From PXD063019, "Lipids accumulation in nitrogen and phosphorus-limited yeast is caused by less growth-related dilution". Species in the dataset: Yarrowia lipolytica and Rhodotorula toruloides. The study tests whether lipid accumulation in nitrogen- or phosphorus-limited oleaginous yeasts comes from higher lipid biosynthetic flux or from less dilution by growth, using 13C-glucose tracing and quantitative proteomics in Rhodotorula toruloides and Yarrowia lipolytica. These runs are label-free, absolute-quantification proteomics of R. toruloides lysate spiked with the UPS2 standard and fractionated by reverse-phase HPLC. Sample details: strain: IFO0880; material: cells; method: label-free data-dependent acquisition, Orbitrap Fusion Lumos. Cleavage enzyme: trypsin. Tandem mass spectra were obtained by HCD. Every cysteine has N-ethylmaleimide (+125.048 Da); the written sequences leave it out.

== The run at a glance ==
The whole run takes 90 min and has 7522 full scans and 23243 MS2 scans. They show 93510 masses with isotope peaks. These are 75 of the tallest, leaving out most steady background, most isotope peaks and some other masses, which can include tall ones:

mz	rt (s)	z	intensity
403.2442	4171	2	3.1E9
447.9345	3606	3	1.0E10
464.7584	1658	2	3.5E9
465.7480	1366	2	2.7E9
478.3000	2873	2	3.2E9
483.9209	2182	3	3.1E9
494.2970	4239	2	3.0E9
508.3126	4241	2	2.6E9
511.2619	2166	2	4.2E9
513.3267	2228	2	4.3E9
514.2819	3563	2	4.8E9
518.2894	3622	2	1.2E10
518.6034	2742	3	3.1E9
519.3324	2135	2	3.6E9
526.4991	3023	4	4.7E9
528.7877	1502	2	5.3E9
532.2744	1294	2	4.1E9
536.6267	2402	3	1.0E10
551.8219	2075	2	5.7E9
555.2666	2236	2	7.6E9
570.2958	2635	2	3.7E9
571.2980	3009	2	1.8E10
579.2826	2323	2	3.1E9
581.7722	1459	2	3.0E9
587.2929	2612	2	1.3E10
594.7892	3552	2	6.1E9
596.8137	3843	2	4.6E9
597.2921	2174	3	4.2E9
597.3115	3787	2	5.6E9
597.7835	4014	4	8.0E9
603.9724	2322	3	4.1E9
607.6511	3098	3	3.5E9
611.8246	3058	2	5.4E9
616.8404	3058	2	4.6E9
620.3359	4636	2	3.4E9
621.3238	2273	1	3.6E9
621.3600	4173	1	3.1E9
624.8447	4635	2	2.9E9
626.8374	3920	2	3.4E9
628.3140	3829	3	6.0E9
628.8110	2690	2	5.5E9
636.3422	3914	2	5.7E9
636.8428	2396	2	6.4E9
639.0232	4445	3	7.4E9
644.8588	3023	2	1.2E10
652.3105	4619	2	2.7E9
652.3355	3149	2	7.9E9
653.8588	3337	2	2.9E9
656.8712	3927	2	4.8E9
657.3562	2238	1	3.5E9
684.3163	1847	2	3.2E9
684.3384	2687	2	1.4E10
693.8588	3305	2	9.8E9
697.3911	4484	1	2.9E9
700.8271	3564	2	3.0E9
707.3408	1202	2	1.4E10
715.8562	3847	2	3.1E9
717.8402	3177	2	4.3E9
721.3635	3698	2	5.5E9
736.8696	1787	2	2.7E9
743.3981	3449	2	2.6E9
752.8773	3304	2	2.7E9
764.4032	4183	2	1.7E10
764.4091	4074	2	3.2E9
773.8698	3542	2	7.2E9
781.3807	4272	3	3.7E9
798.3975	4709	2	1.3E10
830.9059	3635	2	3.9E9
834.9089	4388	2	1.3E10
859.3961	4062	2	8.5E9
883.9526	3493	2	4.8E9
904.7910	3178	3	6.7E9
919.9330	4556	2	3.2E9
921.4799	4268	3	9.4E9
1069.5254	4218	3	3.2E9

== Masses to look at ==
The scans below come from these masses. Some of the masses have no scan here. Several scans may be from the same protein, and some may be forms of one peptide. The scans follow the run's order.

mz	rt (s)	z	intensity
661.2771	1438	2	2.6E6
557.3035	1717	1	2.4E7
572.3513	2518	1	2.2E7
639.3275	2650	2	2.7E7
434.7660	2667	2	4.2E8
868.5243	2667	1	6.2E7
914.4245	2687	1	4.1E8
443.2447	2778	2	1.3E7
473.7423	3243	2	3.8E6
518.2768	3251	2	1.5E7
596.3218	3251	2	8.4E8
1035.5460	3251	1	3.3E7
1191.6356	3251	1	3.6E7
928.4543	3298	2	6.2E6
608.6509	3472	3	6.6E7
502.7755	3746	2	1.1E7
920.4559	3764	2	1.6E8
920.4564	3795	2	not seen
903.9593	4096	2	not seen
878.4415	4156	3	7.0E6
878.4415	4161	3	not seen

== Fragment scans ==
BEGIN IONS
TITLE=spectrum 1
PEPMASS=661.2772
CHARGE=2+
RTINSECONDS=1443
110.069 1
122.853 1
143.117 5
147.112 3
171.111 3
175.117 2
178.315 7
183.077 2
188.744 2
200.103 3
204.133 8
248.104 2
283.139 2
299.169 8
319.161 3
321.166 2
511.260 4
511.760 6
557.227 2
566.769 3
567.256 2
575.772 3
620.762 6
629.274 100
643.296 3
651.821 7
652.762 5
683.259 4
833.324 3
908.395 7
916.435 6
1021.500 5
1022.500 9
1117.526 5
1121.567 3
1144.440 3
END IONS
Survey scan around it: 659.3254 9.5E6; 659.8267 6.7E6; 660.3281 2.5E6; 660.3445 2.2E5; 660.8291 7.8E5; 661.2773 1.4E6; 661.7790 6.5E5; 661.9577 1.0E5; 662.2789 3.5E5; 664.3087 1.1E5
Identified fragments: none
Peptide: not identified

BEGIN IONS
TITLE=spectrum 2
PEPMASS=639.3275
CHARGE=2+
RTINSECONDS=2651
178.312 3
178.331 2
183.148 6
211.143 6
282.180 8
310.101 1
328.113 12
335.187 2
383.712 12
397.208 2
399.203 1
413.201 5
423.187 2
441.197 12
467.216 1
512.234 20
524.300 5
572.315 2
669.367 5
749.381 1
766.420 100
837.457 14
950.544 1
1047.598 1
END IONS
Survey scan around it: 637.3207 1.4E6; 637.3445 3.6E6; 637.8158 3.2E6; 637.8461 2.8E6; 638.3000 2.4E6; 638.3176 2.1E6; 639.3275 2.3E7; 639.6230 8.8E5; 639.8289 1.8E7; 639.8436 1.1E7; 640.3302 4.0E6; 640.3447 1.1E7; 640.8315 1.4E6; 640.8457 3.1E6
Identified fragments: y5 572.315, y6 +P 669.367, y6^2 335.187, y7 +P 766.420, y7^2 383.712, y8 +A 837.457, y9 +L 950.544, y10 +P 1047.598, y10^2 524.300, b3 +DDP 328.113, b4 +L 441.197, b5 +A 512.234, b3-H2O 310.101, b4-H2O 423.187, a4 413.201, internal PL-CO 183.148, internal PL 211.143, internal PLA 282.180, internal DPLA 397.208
Peptide: DDPLAPPPNVSR
Estimated confidence: 99%
From: BY PROTMAP: gi|342320931|gb|EGU12869.1| Proteophosphoglycan ppg4 [Rhodotorula glutinis ATCC 204091] (FGENESH: predicted gene_5.295, A0A0K3CAW4)

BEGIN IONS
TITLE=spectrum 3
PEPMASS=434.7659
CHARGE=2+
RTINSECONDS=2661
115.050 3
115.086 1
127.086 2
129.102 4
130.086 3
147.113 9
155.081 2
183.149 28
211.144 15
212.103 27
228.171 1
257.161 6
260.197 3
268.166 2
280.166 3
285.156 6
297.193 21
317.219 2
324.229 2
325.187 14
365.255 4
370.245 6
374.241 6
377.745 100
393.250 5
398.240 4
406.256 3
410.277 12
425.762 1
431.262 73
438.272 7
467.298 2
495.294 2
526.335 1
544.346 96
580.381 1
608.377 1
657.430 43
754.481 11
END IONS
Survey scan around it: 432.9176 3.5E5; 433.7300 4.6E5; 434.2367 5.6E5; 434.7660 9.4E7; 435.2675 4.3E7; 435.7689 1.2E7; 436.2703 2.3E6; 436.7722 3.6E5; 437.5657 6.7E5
Identified fragments: y1 +K 147.113, y2 +I 260.197, y3 +G 317.219, y4 +G 374.241, y5 +G 431.262, y6 +L 544.346, y7 +L 657.430, y8 +P 754.481, y8^2 377.745, y9^2 +G 406.256, b2 +GG 115.050, b3 +P 212.103, b4 +L 325.187, b5 +L 438.272, b6 +G 495.294, y1-H2O 129.102, y1-NH3 130.086, a4 297.193, a5 410.277, a6 467.298, precursor-H2O^2 425.762, internal GP-CO 127.086, internal GP 155.081, internal PL-CO 183.149, internal PL 211.144, internal GPL 268.166, internal LGGG 285.156, internal PLL 324.229
Peptide: GGPLLGGGIK
Estimated confidence: 99%
From: RHTO0S18e00672g1_1 (RHTO0S_18e00672g, A0A061BN22)

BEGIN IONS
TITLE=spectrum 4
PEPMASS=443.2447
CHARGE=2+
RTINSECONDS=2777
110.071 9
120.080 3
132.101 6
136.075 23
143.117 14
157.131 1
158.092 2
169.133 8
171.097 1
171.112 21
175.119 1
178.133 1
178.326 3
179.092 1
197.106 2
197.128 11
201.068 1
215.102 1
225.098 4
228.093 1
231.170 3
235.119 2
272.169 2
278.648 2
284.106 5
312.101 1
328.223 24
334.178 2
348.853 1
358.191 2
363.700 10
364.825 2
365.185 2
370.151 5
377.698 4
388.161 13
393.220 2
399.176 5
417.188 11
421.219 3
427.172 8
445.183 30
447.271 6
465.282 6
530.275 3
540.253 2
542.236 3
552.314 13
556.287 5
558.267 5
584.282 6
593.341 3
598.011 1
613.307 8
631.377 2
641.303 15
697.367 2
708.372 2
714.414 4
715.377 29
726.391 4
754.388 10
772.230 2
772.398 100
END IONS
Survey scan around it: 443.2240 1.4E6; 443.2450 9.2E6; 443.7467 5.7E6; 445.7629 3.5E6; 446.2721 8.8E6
Identified fragments: y1 +L 132.101, y2 +V 231.170, y3 +P 328.223, y4 +H 465.282, y5 +S 552.314, y6 +Y 715.377, y6^2 358.191, y7 +G 772.398, b2 +LG 171.112, b3 +Y 334.178, b5 +SH 558.267, b7 +PV 754.388, b7^2 377.698, y4-H2O 447.271, y6-H2O 697.367, b5-H2O 540.253, a2 143.117, a5 530.275, a7 726.391, internal PV-CO 169.133, internal PV 197.128, internal SH 225.098, internal HP 235.119, internal YSH-H2O 370.151, internal YSH 388.161, internal SHPV 421.219, internal GYSH 445.183, immonium H 110.071, immonium Y 136.075
Peptide: LGYSHPVL
Estimated confidence: 99%
From: Putative ribosomal protein L6 (FGENESH: predicted gene_13.170, A0A0K3CLE7)

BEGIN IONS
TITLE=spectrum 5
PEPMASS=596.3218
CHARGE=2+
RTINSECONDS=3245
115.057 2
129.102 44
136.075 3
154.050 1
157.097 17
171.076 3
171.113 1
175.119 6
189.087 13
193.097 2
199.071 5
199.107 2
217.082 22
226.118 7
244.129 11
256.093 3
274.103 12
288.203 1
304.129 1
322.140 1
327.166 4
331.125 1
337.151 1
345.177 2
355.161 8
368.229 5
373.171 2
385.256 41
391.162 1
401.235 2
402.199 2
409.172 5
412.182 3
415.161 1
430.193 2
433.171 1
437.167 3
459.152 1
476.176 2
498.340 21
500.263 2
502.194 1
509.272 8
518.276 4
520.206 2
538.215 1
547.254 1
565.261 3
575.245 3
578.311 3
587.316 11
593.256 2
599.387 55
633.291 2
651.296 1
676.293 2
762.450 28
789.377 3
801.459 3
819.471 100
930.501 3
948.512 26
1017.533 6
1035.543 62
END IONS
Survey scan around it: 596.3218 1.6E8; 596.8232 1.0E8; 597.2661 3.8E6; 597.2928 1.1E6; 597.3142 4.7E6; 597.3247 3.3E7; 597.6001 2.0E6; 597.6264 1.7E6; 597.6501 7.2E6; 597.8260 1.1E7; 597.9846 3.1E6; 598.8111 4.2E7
Identified fragments: y1 +R 175.119, y2 +L 288.203, y3 +P 385.256, y4 +L 498.340, y5 +T 599.387, y6 +Y 762.450, y7 +G 819.471, y8 +E 948.512, y9 +S 1035.543, y9^2 518.276, b2 +GV 157.097, b3 +S 244.129, b4 +E 373.171, b5 +G 430.193, b6 +Y 593.256, b10 1017.533, y3-NH3 368.229, y7-H2O 801.459, y7-H2O^2 401.235, y8-H2O 930.501, y9-H2O^2 509.272, b3-H2O 226.118, b4-H2O 355.161, b5-H2O 412.182, b6-H2O 575.245, b7-H2O 676.293, b8-H2O 789.377, a2 129.102, a4 345.177, a5 402.199, a6 565.261, precursor-H2O^2 587.316, internal SE-CO 189.087, internal SE-H2O 199.071, internal SE 217.082, internal SEG-H2O 256.093, internal SEG 274.103, internal GYT-H2O 304.129, internal GYT 322.140, internal SEGY 437.167, immonium Y 136.075
Peptide: GVSEGYTLPLR
Estimated confidence: 99%
From: Putative ribosomal protein L6 (FGENESH: predicted gene_13.170, A0A0K3CLE7)

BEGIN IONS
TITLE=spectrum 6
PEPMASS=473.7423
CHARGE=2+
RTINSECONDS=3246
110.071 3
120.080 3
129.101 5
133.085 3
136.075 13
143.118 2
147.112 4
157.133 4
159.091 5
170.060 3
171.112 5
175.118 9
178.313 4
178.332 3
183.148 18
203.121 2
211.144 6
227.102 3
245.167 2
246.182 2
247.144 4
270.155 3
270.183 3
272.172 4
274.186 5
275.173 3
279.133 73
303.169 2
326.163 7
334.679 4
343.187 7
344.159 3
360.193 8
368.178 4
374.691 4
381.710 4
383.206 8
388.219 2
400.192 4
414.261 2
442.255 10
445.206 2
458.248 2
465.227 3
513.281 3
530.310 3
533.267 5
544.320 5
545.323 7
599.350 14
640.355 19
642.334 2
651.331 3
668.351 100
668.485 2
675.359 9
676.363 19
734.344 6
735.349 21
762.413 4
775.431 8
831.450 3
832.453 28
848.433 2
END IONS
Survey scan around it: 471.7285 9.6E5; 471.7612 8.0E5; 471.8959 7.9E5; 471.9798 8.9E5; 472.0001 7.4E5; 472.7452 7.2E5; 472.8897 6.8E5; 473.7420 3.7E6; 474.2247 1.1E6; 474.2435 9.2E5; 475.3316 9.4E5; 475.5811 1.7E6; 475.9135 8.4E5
Identified fragments: y2 +PY 279.133, b2 +WR 343.187, b3 +V 442.255, b4^2 +P 270.155, b5 +E 668.351, b5^2 334.679, b6^2 +P 383.206, b2-NH3 326.163, b6-NH3^2 374.691, a3 414.261, a5 640.355, precursor-NH3^2 465.227, internal PE 227.102, immonium Y 136.075, immonium W 159.091
Peptide: WRVPEPY
Estimated confidence: 85%
From: Putative ribosomal protein L6 (FGENESH: predicted gene_13.170, A0A0K3CLE7)

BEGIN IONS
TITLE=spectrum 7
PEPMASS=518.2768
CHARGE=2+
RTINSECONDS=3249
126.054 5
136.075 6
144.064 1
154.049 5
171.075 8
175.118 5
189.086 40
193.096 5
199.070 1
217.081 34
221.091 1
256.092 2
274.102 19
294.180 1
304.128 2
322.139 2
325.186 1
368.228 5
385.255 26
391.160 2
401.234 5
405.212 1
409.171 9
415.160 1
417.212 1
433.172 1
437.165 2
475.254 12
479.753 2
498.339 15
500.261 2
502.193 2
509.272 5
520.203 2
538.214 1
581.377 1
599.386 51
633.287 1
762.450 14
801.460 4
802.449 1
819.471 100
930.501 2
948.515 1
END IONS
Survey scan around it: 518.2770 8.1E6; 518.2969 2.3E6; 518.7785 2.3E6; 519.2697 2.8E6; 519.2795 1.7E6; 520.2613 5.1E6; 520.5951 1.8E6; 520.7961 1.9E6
Against scan 5, this peptide measures about 156.09 Da lighter. The two peak together, so the shorter may have broken off the longer in the ion source. Shared peaks include scan 5's y1, y3, y4, y5, y6, y7 and y8. Moved by the same mass: scan 5's b4 to 217.081 (b2 here), b5 to 274.102 (b3 here), b6 to 437.165 (b4 here).
Identified fragments: y1 +R 175.118, y3 +PL 385.255, y4 +L 498.339, y5 +T 599.386, y6 +Y 762.450, y7 +G 819.471, y8 +E 948.515, b2 +SE 217.081, b3 +G 274.102, b4 +Y 437.165, b5 +T 538.214, y3-NH3 368.228, y5-H2O 581.377, y7-H2O 801.460, y7-NH3 802.449, y7-H2O^2 401.234, y8-H2O 930.501, b2-H2O 199.070, b3-H2O 256.092, b5-H2O 520.203, b6-H2O 633.287, a2 189.086, a4 409.171, precursor-H2O^2 509.272, internal GY-CO 193.096, internal GY 221.091, internal GYT-H2O 304.128, internal GYT 322.139, internal YTLP 475.254, immonium Y 136.075
Peptide: SEGYTLPLR
Estimated confidence: 99%
From: Putative ribosomal protein L6 (FGENESH: predicted gene_13.170, A0A0K3CLE7)

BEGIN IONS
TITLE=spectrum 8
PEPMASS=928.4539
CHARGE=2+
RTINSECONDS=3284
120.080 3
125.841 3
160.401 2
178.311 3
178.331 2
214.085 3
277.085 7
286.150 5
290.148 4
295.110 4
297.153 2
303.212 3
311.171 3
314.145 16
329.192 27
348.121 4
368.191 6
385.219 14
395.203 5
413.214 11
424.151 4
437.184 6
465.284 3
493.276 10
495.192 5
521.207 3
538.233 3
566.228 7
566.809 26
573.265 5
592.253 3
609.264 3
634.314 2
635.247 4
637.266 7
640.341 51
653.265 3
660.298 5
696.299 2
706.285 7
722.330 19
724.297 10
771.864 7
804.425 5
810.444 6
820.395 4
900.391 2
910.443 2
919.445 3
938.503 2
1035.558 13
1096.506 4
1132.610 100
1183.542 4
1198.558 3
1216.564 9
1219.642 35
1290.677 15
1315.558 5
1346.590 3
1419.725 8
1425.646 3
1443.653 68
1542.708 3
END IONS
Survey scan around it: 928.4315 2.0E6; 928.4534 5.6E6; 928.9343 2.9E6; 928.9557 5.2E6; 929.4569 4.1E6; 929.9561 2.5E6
Identified fragments: y3 +GPR 329.192, y6 +PVD 640.341, y8 +GI 810.444, y9 +Q 938.503, y10 +P 1035.558, y11 +P 1132.610, y11^2 566.809, y12 +S 1219.642, y13 +A 1290.677, y14 +E 1419.725, b3 +AAF 290.148, b4 +M[+15.9949] 437.184, b5 +E 566.228, b6 +A 637.266, b7 +S 724.297, b12 1216.564, b6-CH4SO 573.265, b7-CH4SO 660.298, b7-H2O 706.285, b9-H2O 900.391, b12-H2O 1198.558, a5 538.233, a7 696.299, precursor-H2O^2 919.445, internal M[+15.9949]E 277.085, internal FM[+15.9949] 295.110, internal M[+15.9949]EA 348.121, internal FM[+15.9949]E 424.151, internal PPQGI 493.276, internal AFM[+15.9949]E 495.192, immonium F 120.080
Peptide: AAFM[+15.9949]EASPPQGIPVDGPR
Estimated confidence: 99%
From: BY PROTMAP: gi|647396625|emb|CDR39064.1| RHTO0S04e00474g1_1 [Rhodosporidium toruloides] (FGENESH: predicted gene_9.336, A0A0K3CHD3)

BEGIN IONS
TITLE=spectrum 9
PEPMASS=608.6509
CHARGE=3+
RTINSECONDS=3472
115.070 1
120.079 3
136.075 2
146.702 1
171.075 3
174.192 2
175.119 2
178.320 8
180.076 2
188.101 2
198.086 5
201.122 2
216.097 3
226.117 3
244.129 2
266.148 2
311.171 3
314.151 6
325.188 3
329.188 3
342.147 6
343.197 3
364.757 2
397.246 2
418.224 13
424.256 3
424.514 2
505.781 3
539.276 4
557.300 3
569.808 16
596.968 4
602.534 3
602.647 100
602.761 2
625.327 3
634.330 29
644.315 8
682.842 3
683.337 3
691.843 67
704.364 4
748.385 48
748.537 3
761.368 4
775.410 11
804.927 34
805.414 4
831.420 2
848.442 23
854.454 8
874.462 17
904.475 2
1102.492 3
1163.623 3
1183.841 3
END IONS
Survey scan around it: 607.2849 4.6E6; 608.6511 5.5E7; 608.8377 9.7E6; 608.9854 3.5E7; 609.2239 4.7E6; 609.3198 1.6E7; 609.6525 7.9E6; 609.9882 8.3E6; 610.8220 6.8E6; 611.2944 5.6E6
Identified fragments: y1 +R 175.119, y3 +GW 418.224, y5 +PE 644.315, y7 +PL 854.454, y8^2 +R 505.781, y9^2 +Q 569.808, y10^2 +E 634.330, y11^2 +D 691.843, y12^2 +I 748.385, y13^2 +I 804.927, y14^2 +S 848.442, b2 +QS 216.097, b5 +IID 557.300, y5-NH3^2 314.151, y10-H2O^2 625.327, y11-H2O^2 682.842, y11-NH3^2 683.337, b2-H2O 198.086, b3-H2O 311.171, b4-H2O 424.256, b5-H2O 539.276, a2 188.101, precursor-H2O^3 602.647, internal SI 201.122
Peptide: QSIIDEQRPLPEGWR
Estimated confidence: 50%
Runners-up: QSILDEQRPLPEGWR (prob. 50%)
From: WW/Rsp5/WWP domain containing protein (Rt10032_c11g4436, A0A511KJ90)

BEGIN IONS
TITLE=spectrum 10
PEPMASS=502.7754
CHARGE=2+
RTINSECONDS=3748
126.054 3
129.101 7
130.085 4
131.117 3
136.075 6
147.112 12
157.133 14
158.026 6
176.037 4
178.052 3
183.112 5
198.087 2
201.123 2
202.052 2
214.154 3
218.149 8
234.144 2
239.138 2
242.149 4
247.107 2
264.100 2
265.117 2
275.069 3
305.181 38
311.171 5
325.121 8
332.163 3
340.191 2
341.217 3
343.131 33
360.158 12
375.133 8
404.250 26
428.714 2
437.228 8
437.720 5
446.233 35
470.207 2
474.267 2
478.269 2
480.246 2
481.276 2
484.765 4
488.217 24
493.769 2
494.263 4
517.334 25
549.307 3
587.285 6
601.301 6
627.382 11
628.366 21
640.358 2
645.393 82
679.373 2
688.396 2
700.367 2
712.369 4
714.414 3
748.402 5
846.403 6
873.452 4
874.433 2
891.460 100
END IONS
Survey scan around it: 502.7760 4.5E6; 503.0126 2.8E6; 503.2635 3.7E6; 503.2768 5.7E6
Identified fragments: none
Peptide: unidentified

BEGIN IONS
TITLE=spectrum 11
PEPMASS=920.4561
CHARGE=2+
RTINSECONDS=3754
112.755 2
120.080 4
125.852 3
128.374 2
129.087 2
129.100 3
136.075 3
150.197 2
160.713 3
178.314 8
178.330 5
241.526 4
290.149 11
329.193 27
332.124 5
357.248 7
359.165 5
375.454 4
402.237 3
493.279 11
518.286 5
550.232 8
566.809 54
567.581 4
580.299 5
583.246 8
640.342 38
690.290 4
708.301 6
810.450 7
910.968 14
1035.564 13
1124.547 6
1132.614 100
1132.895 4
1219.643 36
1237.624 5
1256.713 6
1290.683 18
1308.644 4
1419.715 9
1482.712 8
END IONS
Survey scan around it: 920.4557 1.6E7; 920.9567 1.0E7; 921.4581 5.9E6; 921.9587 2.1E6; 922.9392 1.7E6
Compared with scan 8, this peptide measures about 16.00 Da lighter. The peaks in common include that scan's y6, y8, y10, y11, y11^2, y12, y13 and y14. Shifted by that mass: scan 8's b5 to 550.232, b7 to 708.301.
Identified fragments: y3 +GPR 329.193, y6 +PVD 640.342, y8 +GI 810.450, y10 +PQ 1035.564, y10^2 518.286, y11 +P 1132.614, y11^2 566.809, y12 +S 1219.643, y13 +A 1290.683, y14 +E 1419.715, b3 +AAF 290.149, b5 +ME 550.232, b7 +AS 708.301, b7-H2O 690.290, internal PPQGI 493.279, immonium F 120.080
Peptide: AAFMEASPPQGIPVDGPR
Estimated confidence: 99%
From: BY PROTMAP: gi|647396625|emb|CDR39064.1| RHTO0S04e00474g1_1 [Rhodosporidium toruloides] (FGENESH: predicted gene_9.336, A0A0K3CHD3)

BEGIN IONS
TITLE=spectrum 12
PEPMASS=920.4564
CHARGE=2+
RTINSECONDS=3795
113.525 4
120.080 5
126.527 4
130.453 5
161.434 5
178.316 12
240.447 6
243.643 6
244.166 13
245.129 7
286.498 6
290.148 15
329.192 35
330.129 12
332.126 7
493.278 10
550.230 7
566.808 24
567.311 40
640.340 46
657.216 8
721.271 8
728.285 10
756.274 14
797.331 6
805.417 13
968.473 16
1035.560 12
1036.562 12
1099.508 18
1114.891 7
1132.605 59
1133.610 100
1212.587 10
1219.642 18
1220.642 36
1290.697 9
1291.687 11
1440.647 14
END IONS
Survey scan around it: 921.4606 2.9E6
The same precursor as scan 11. The peaks in common include scan 11's b5, y3, y6, y10, y11, y11^2, y12 and y13.
Identified fragments: y3 +GPR 329.192, y6 +PVD 640.340, y10 1035.560, y11 +P 1132.605, y11^2 566.808, y12 +S 1219.642, y13 +A 1290.697, b3 +AAF 290.148, b5 +ME 550.230, internal MEA 332.126, internal PPQGI 493.278, immonium F 120.080, y10 isotope 1036.562
Peptide: AAFMEASPPQGIPVDGPR
Estimated confidence: 90%
From: BY PROTMAP: gi|647396625|emb|CDR39064.1| RHTO0S04e00474g1_1 [Rhodosporidium toruloides] (FGENESH: predicted gene_9.336, A0A0K3CHD3)

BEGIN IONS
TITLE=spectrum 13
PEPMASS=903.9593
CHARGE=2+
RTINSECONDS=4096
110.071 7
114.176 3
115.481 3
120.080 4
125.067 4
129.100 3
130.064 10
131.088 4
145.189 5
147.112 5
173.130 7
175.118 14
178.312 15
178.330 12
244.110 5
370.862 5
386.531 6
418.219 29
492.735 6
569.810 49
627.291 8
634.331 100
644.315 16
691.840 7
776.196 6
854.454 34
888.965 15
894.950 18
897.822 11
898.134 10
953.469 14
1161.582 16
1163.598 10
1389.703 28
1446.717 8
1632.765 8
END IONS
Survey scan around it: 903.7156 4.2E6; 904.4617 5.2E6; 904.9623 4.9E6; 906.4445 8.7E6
Identified fragments: y1 +R 175.118, y3 +GW 418.219, y5 +PE 644.315, y7 +PL 854.454, y9^2 +QR 569.810, y10^2 +E 634.331, y11^2 +D 691.840, b8 953.469, b10 +PL 1163.598, b12 +PE 1389.703, b13 +G 1446.717, y5-NH3 627.291, precursor-H2O^2 894.950, internal GW 244.110
Peptide: [-17.0265]-QSIIDEQRPLPEGWR
Estimated confidence: 50%
Runners-up: [-17.0265]-QSILDEQRPLPEGWR (prob. 50%)
From: WW/Rsp5/WWP domain containing protein (Rt10032_c11g4436, A0A511KJ90)

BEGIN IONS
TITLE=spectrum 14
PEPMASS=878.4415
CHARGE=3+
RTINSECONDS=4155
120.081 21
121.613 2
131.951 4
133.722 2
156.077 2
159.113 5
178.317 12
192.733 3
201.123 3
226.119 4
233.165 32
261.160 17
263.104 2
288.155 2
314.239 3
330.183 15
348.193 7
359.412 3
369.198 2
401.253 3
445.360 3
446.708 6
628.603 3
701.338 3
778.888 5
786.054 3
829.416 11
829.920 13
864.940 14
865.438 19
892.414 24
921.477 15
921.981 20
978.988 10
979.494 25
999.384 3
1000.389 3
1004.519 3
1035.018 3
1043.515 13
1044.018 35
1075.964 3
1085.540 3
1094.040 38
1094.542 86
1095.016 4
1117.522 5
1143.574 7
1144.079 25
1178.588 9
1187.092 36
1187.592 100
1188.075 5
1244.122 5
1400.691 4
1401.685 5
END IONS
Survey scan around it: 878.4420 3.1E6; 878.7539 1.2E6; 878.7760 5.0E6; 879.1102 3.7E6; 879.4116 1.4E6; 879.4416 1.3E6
Identified fragments: y9 892.414, y9^2 446.708, y11 +PQ 1117.522, y14 +PVS 1400.691, y15^2 +R 778.888, y16^2 +T 829.416, y17^2 +A 864.940, y18^2 +L 921.477, y19^2 +D 978.988, y20^2 +E 1043.515, y21^2 +T 1094.040, y22^2 +V 1143.574, y23^2 +S 1187.092, b2 +FL 261.160, b3 +S 348.193, y21-NH3^2 1085.540, y23-NH3^2 1178.588, b3-H2O 330.183, a2 233.165, internal LS 201.123, internal PQ 226.119, internal SVT 288.155, immonium F 120.081, y16^2 isotope 829.920, y17^2 isotope 865.438, y18^2 isotope 921.981, y21^2 isotope 1094.542, y23^2 isotope 1187.592, y14 isotope 1401.685
Peptide: FLSVTEDLATRPVSPQPGNGGFGMR
Estimated confidence: 99%
From: Palmitoyltransferase (AAT19DRAFT_11251, A0A2S9ZXM3)

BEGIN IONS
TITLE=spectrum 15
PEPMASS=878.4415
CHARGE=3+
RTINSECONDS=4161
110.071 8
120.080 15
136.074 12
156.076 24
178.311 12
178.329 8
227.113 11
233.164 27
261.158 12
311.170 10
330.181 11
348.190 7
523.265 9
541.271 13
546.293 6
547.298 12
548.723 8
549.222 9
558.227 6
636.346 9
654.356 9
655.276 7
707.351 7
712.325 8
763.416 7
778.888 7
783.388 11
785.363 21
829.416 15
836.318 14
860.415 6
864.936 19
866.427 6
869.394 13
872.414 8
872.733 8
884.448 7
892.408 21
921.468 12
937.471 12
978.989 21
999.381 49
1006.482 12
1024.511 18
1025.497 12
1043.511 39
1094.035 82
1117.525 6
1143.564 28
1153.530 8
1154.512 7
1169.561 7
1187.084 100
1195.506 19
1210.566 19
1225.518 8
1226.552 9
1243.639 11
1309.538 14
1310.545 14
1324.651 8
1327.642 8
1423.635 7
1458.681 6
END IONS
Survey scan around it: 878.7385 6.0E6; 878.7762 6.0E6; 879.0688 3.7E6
The same precursor as scan 14 and at about the same time. Shared peaks include scan 14's y16^2, y17^2, y18^2, y19^2, y20^2, y21^2, y22^2 and y23^2.
Identified fragments: y9 892.408, y11 +PQ 1117.525, y15^2 778.888, y16^2 +T 829.416, y17^2 +A 864.936, y18^2 +L 921.468, y19^2 +D 978.989, y20^2 +E 1043.511, y21^2 +T 1094.035, y22^2 +V 1143.564, y23^2 +S 1187.084, y24^2 +L 1243.639, b2 +FL 261.158, b3 +S 348.190, b3-H2O 330.181, b20-NH3^2 1025.497, a2 233.164, immonium F 120.080
Peptide: FLSVTEDLATRPVSPQPGNGGFGMR
Estimated confidence: 99%
From: Palmitoyltransferase (AAT19DRAFT_11251, A0A2S9ZXM3)

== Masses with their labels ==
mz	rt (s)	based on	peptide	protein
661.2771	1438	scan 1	not assigned	-
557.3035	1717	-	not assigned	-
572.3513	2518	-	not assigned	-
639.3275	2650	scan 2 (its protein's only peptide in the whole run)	DDPLAPPPNVSR	BY PROTMAP: gi|342320931|gb|EGU12869.1| Proteophosphoglycan ppg4 [Rhodotorula glutinis ATCC 204091] (A0A0K3CAW4) (rests on one peptide)
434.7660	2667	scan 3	GGPLLGGGIK	RHTO0S18e00672g1_1 (A0A061BN22)
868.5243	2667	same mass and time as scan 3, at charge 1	GGPLLGGGIK	RHTO0S18e00672g1_1 (A0A061BN22)
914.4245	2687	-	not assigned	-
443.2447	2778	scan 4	LGYSHPVL	Putative ribosomal protein L6 (A0A0K3CLE7)
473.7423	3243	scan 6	WRVPEPY	Putative ribosomal protein L6 (A0A0K3CLE7)
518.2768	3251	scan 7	SEGYTLPLR	Putative ribosomal protein L6 (A0A0K3CLE7)
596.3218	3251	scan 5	GVSEGYTLPLR	Putative ribosomal protein L6 (A0A0K3CLE7)
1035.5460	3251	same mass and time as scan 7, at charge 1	SEGYTLPLR	Putative ribosomal protein L6 (A0A0K3CLE7)
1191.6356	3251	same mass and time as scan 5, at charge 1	GVSEGYTLPLR	Putative ribosomal protein L6 (A0A0K3CLE7)
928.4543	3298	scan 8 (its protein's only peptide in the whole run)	AAFM[+15.9949]EASPPQGIPVDGPR	BY PROTMAP: gi|647396625|emb|CDR39064.1| RHTO0S04e00474g1_1 [Rhodosporidium toruloides] (A0A0K3CHD3) (rests on one peptide)
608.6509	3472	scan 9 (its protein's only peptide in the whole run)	QSIIDEQRPLPEGWR (I or L uncertain)	WW/Rsp5/WWP domain containing protein (A0A511KJ90) (rests on one peptide)
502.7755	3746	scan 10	not assigned	-
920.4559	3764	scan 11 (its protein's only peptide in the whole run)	AAFMEASPPQGIPVDGPR	BY PROTMAP: gi|647396625|emb|CDR39064.1| RHTO0S04e00474g1_1 [Rhodosporidium toruloides] (A0A0K3CHD3) (rests on one peptide)
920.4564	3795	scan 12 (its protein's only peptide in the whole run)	AAFMEASPPQGIPVDGPR	BY PROTMAP: gi|647396625|emb|CDR39064.1| RHTO0S04e00474g1_1 [Rhodosporidium toruloides] (A0A0K3CHD3) (rests on one peptide)
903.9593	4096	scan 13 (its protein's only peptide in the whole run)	[-17.0265]-QSIIDEQRPLPEGWR (I or L uncertain)	WW/Rsp5/WWP domain containing protein (A0A511KJ90) (rests on one peptide)
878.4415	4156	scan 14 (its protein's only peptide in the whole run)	FLSVTEDLATRPVSPQPGNGGFGMR	Palmitoyltransferase (A0A2S9ZXM3) (rests on one peptide)
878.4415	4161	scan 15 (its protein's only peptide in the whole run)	FLSVTEDLATRPVSPQPGNGGFGMR	Palmitoyltransferase (A0A2S9ZXM3) (rests on one peptide)

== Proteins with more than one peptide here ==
- Scans 4, 5, 6 and 7: 4 peptides of Putative ribosomal protein L6 (FGENESH: predicted gene_13.170, A0A0K3CLE7). These scans cover residues 139-149, 178-185 and 222-228 of its 248 residues.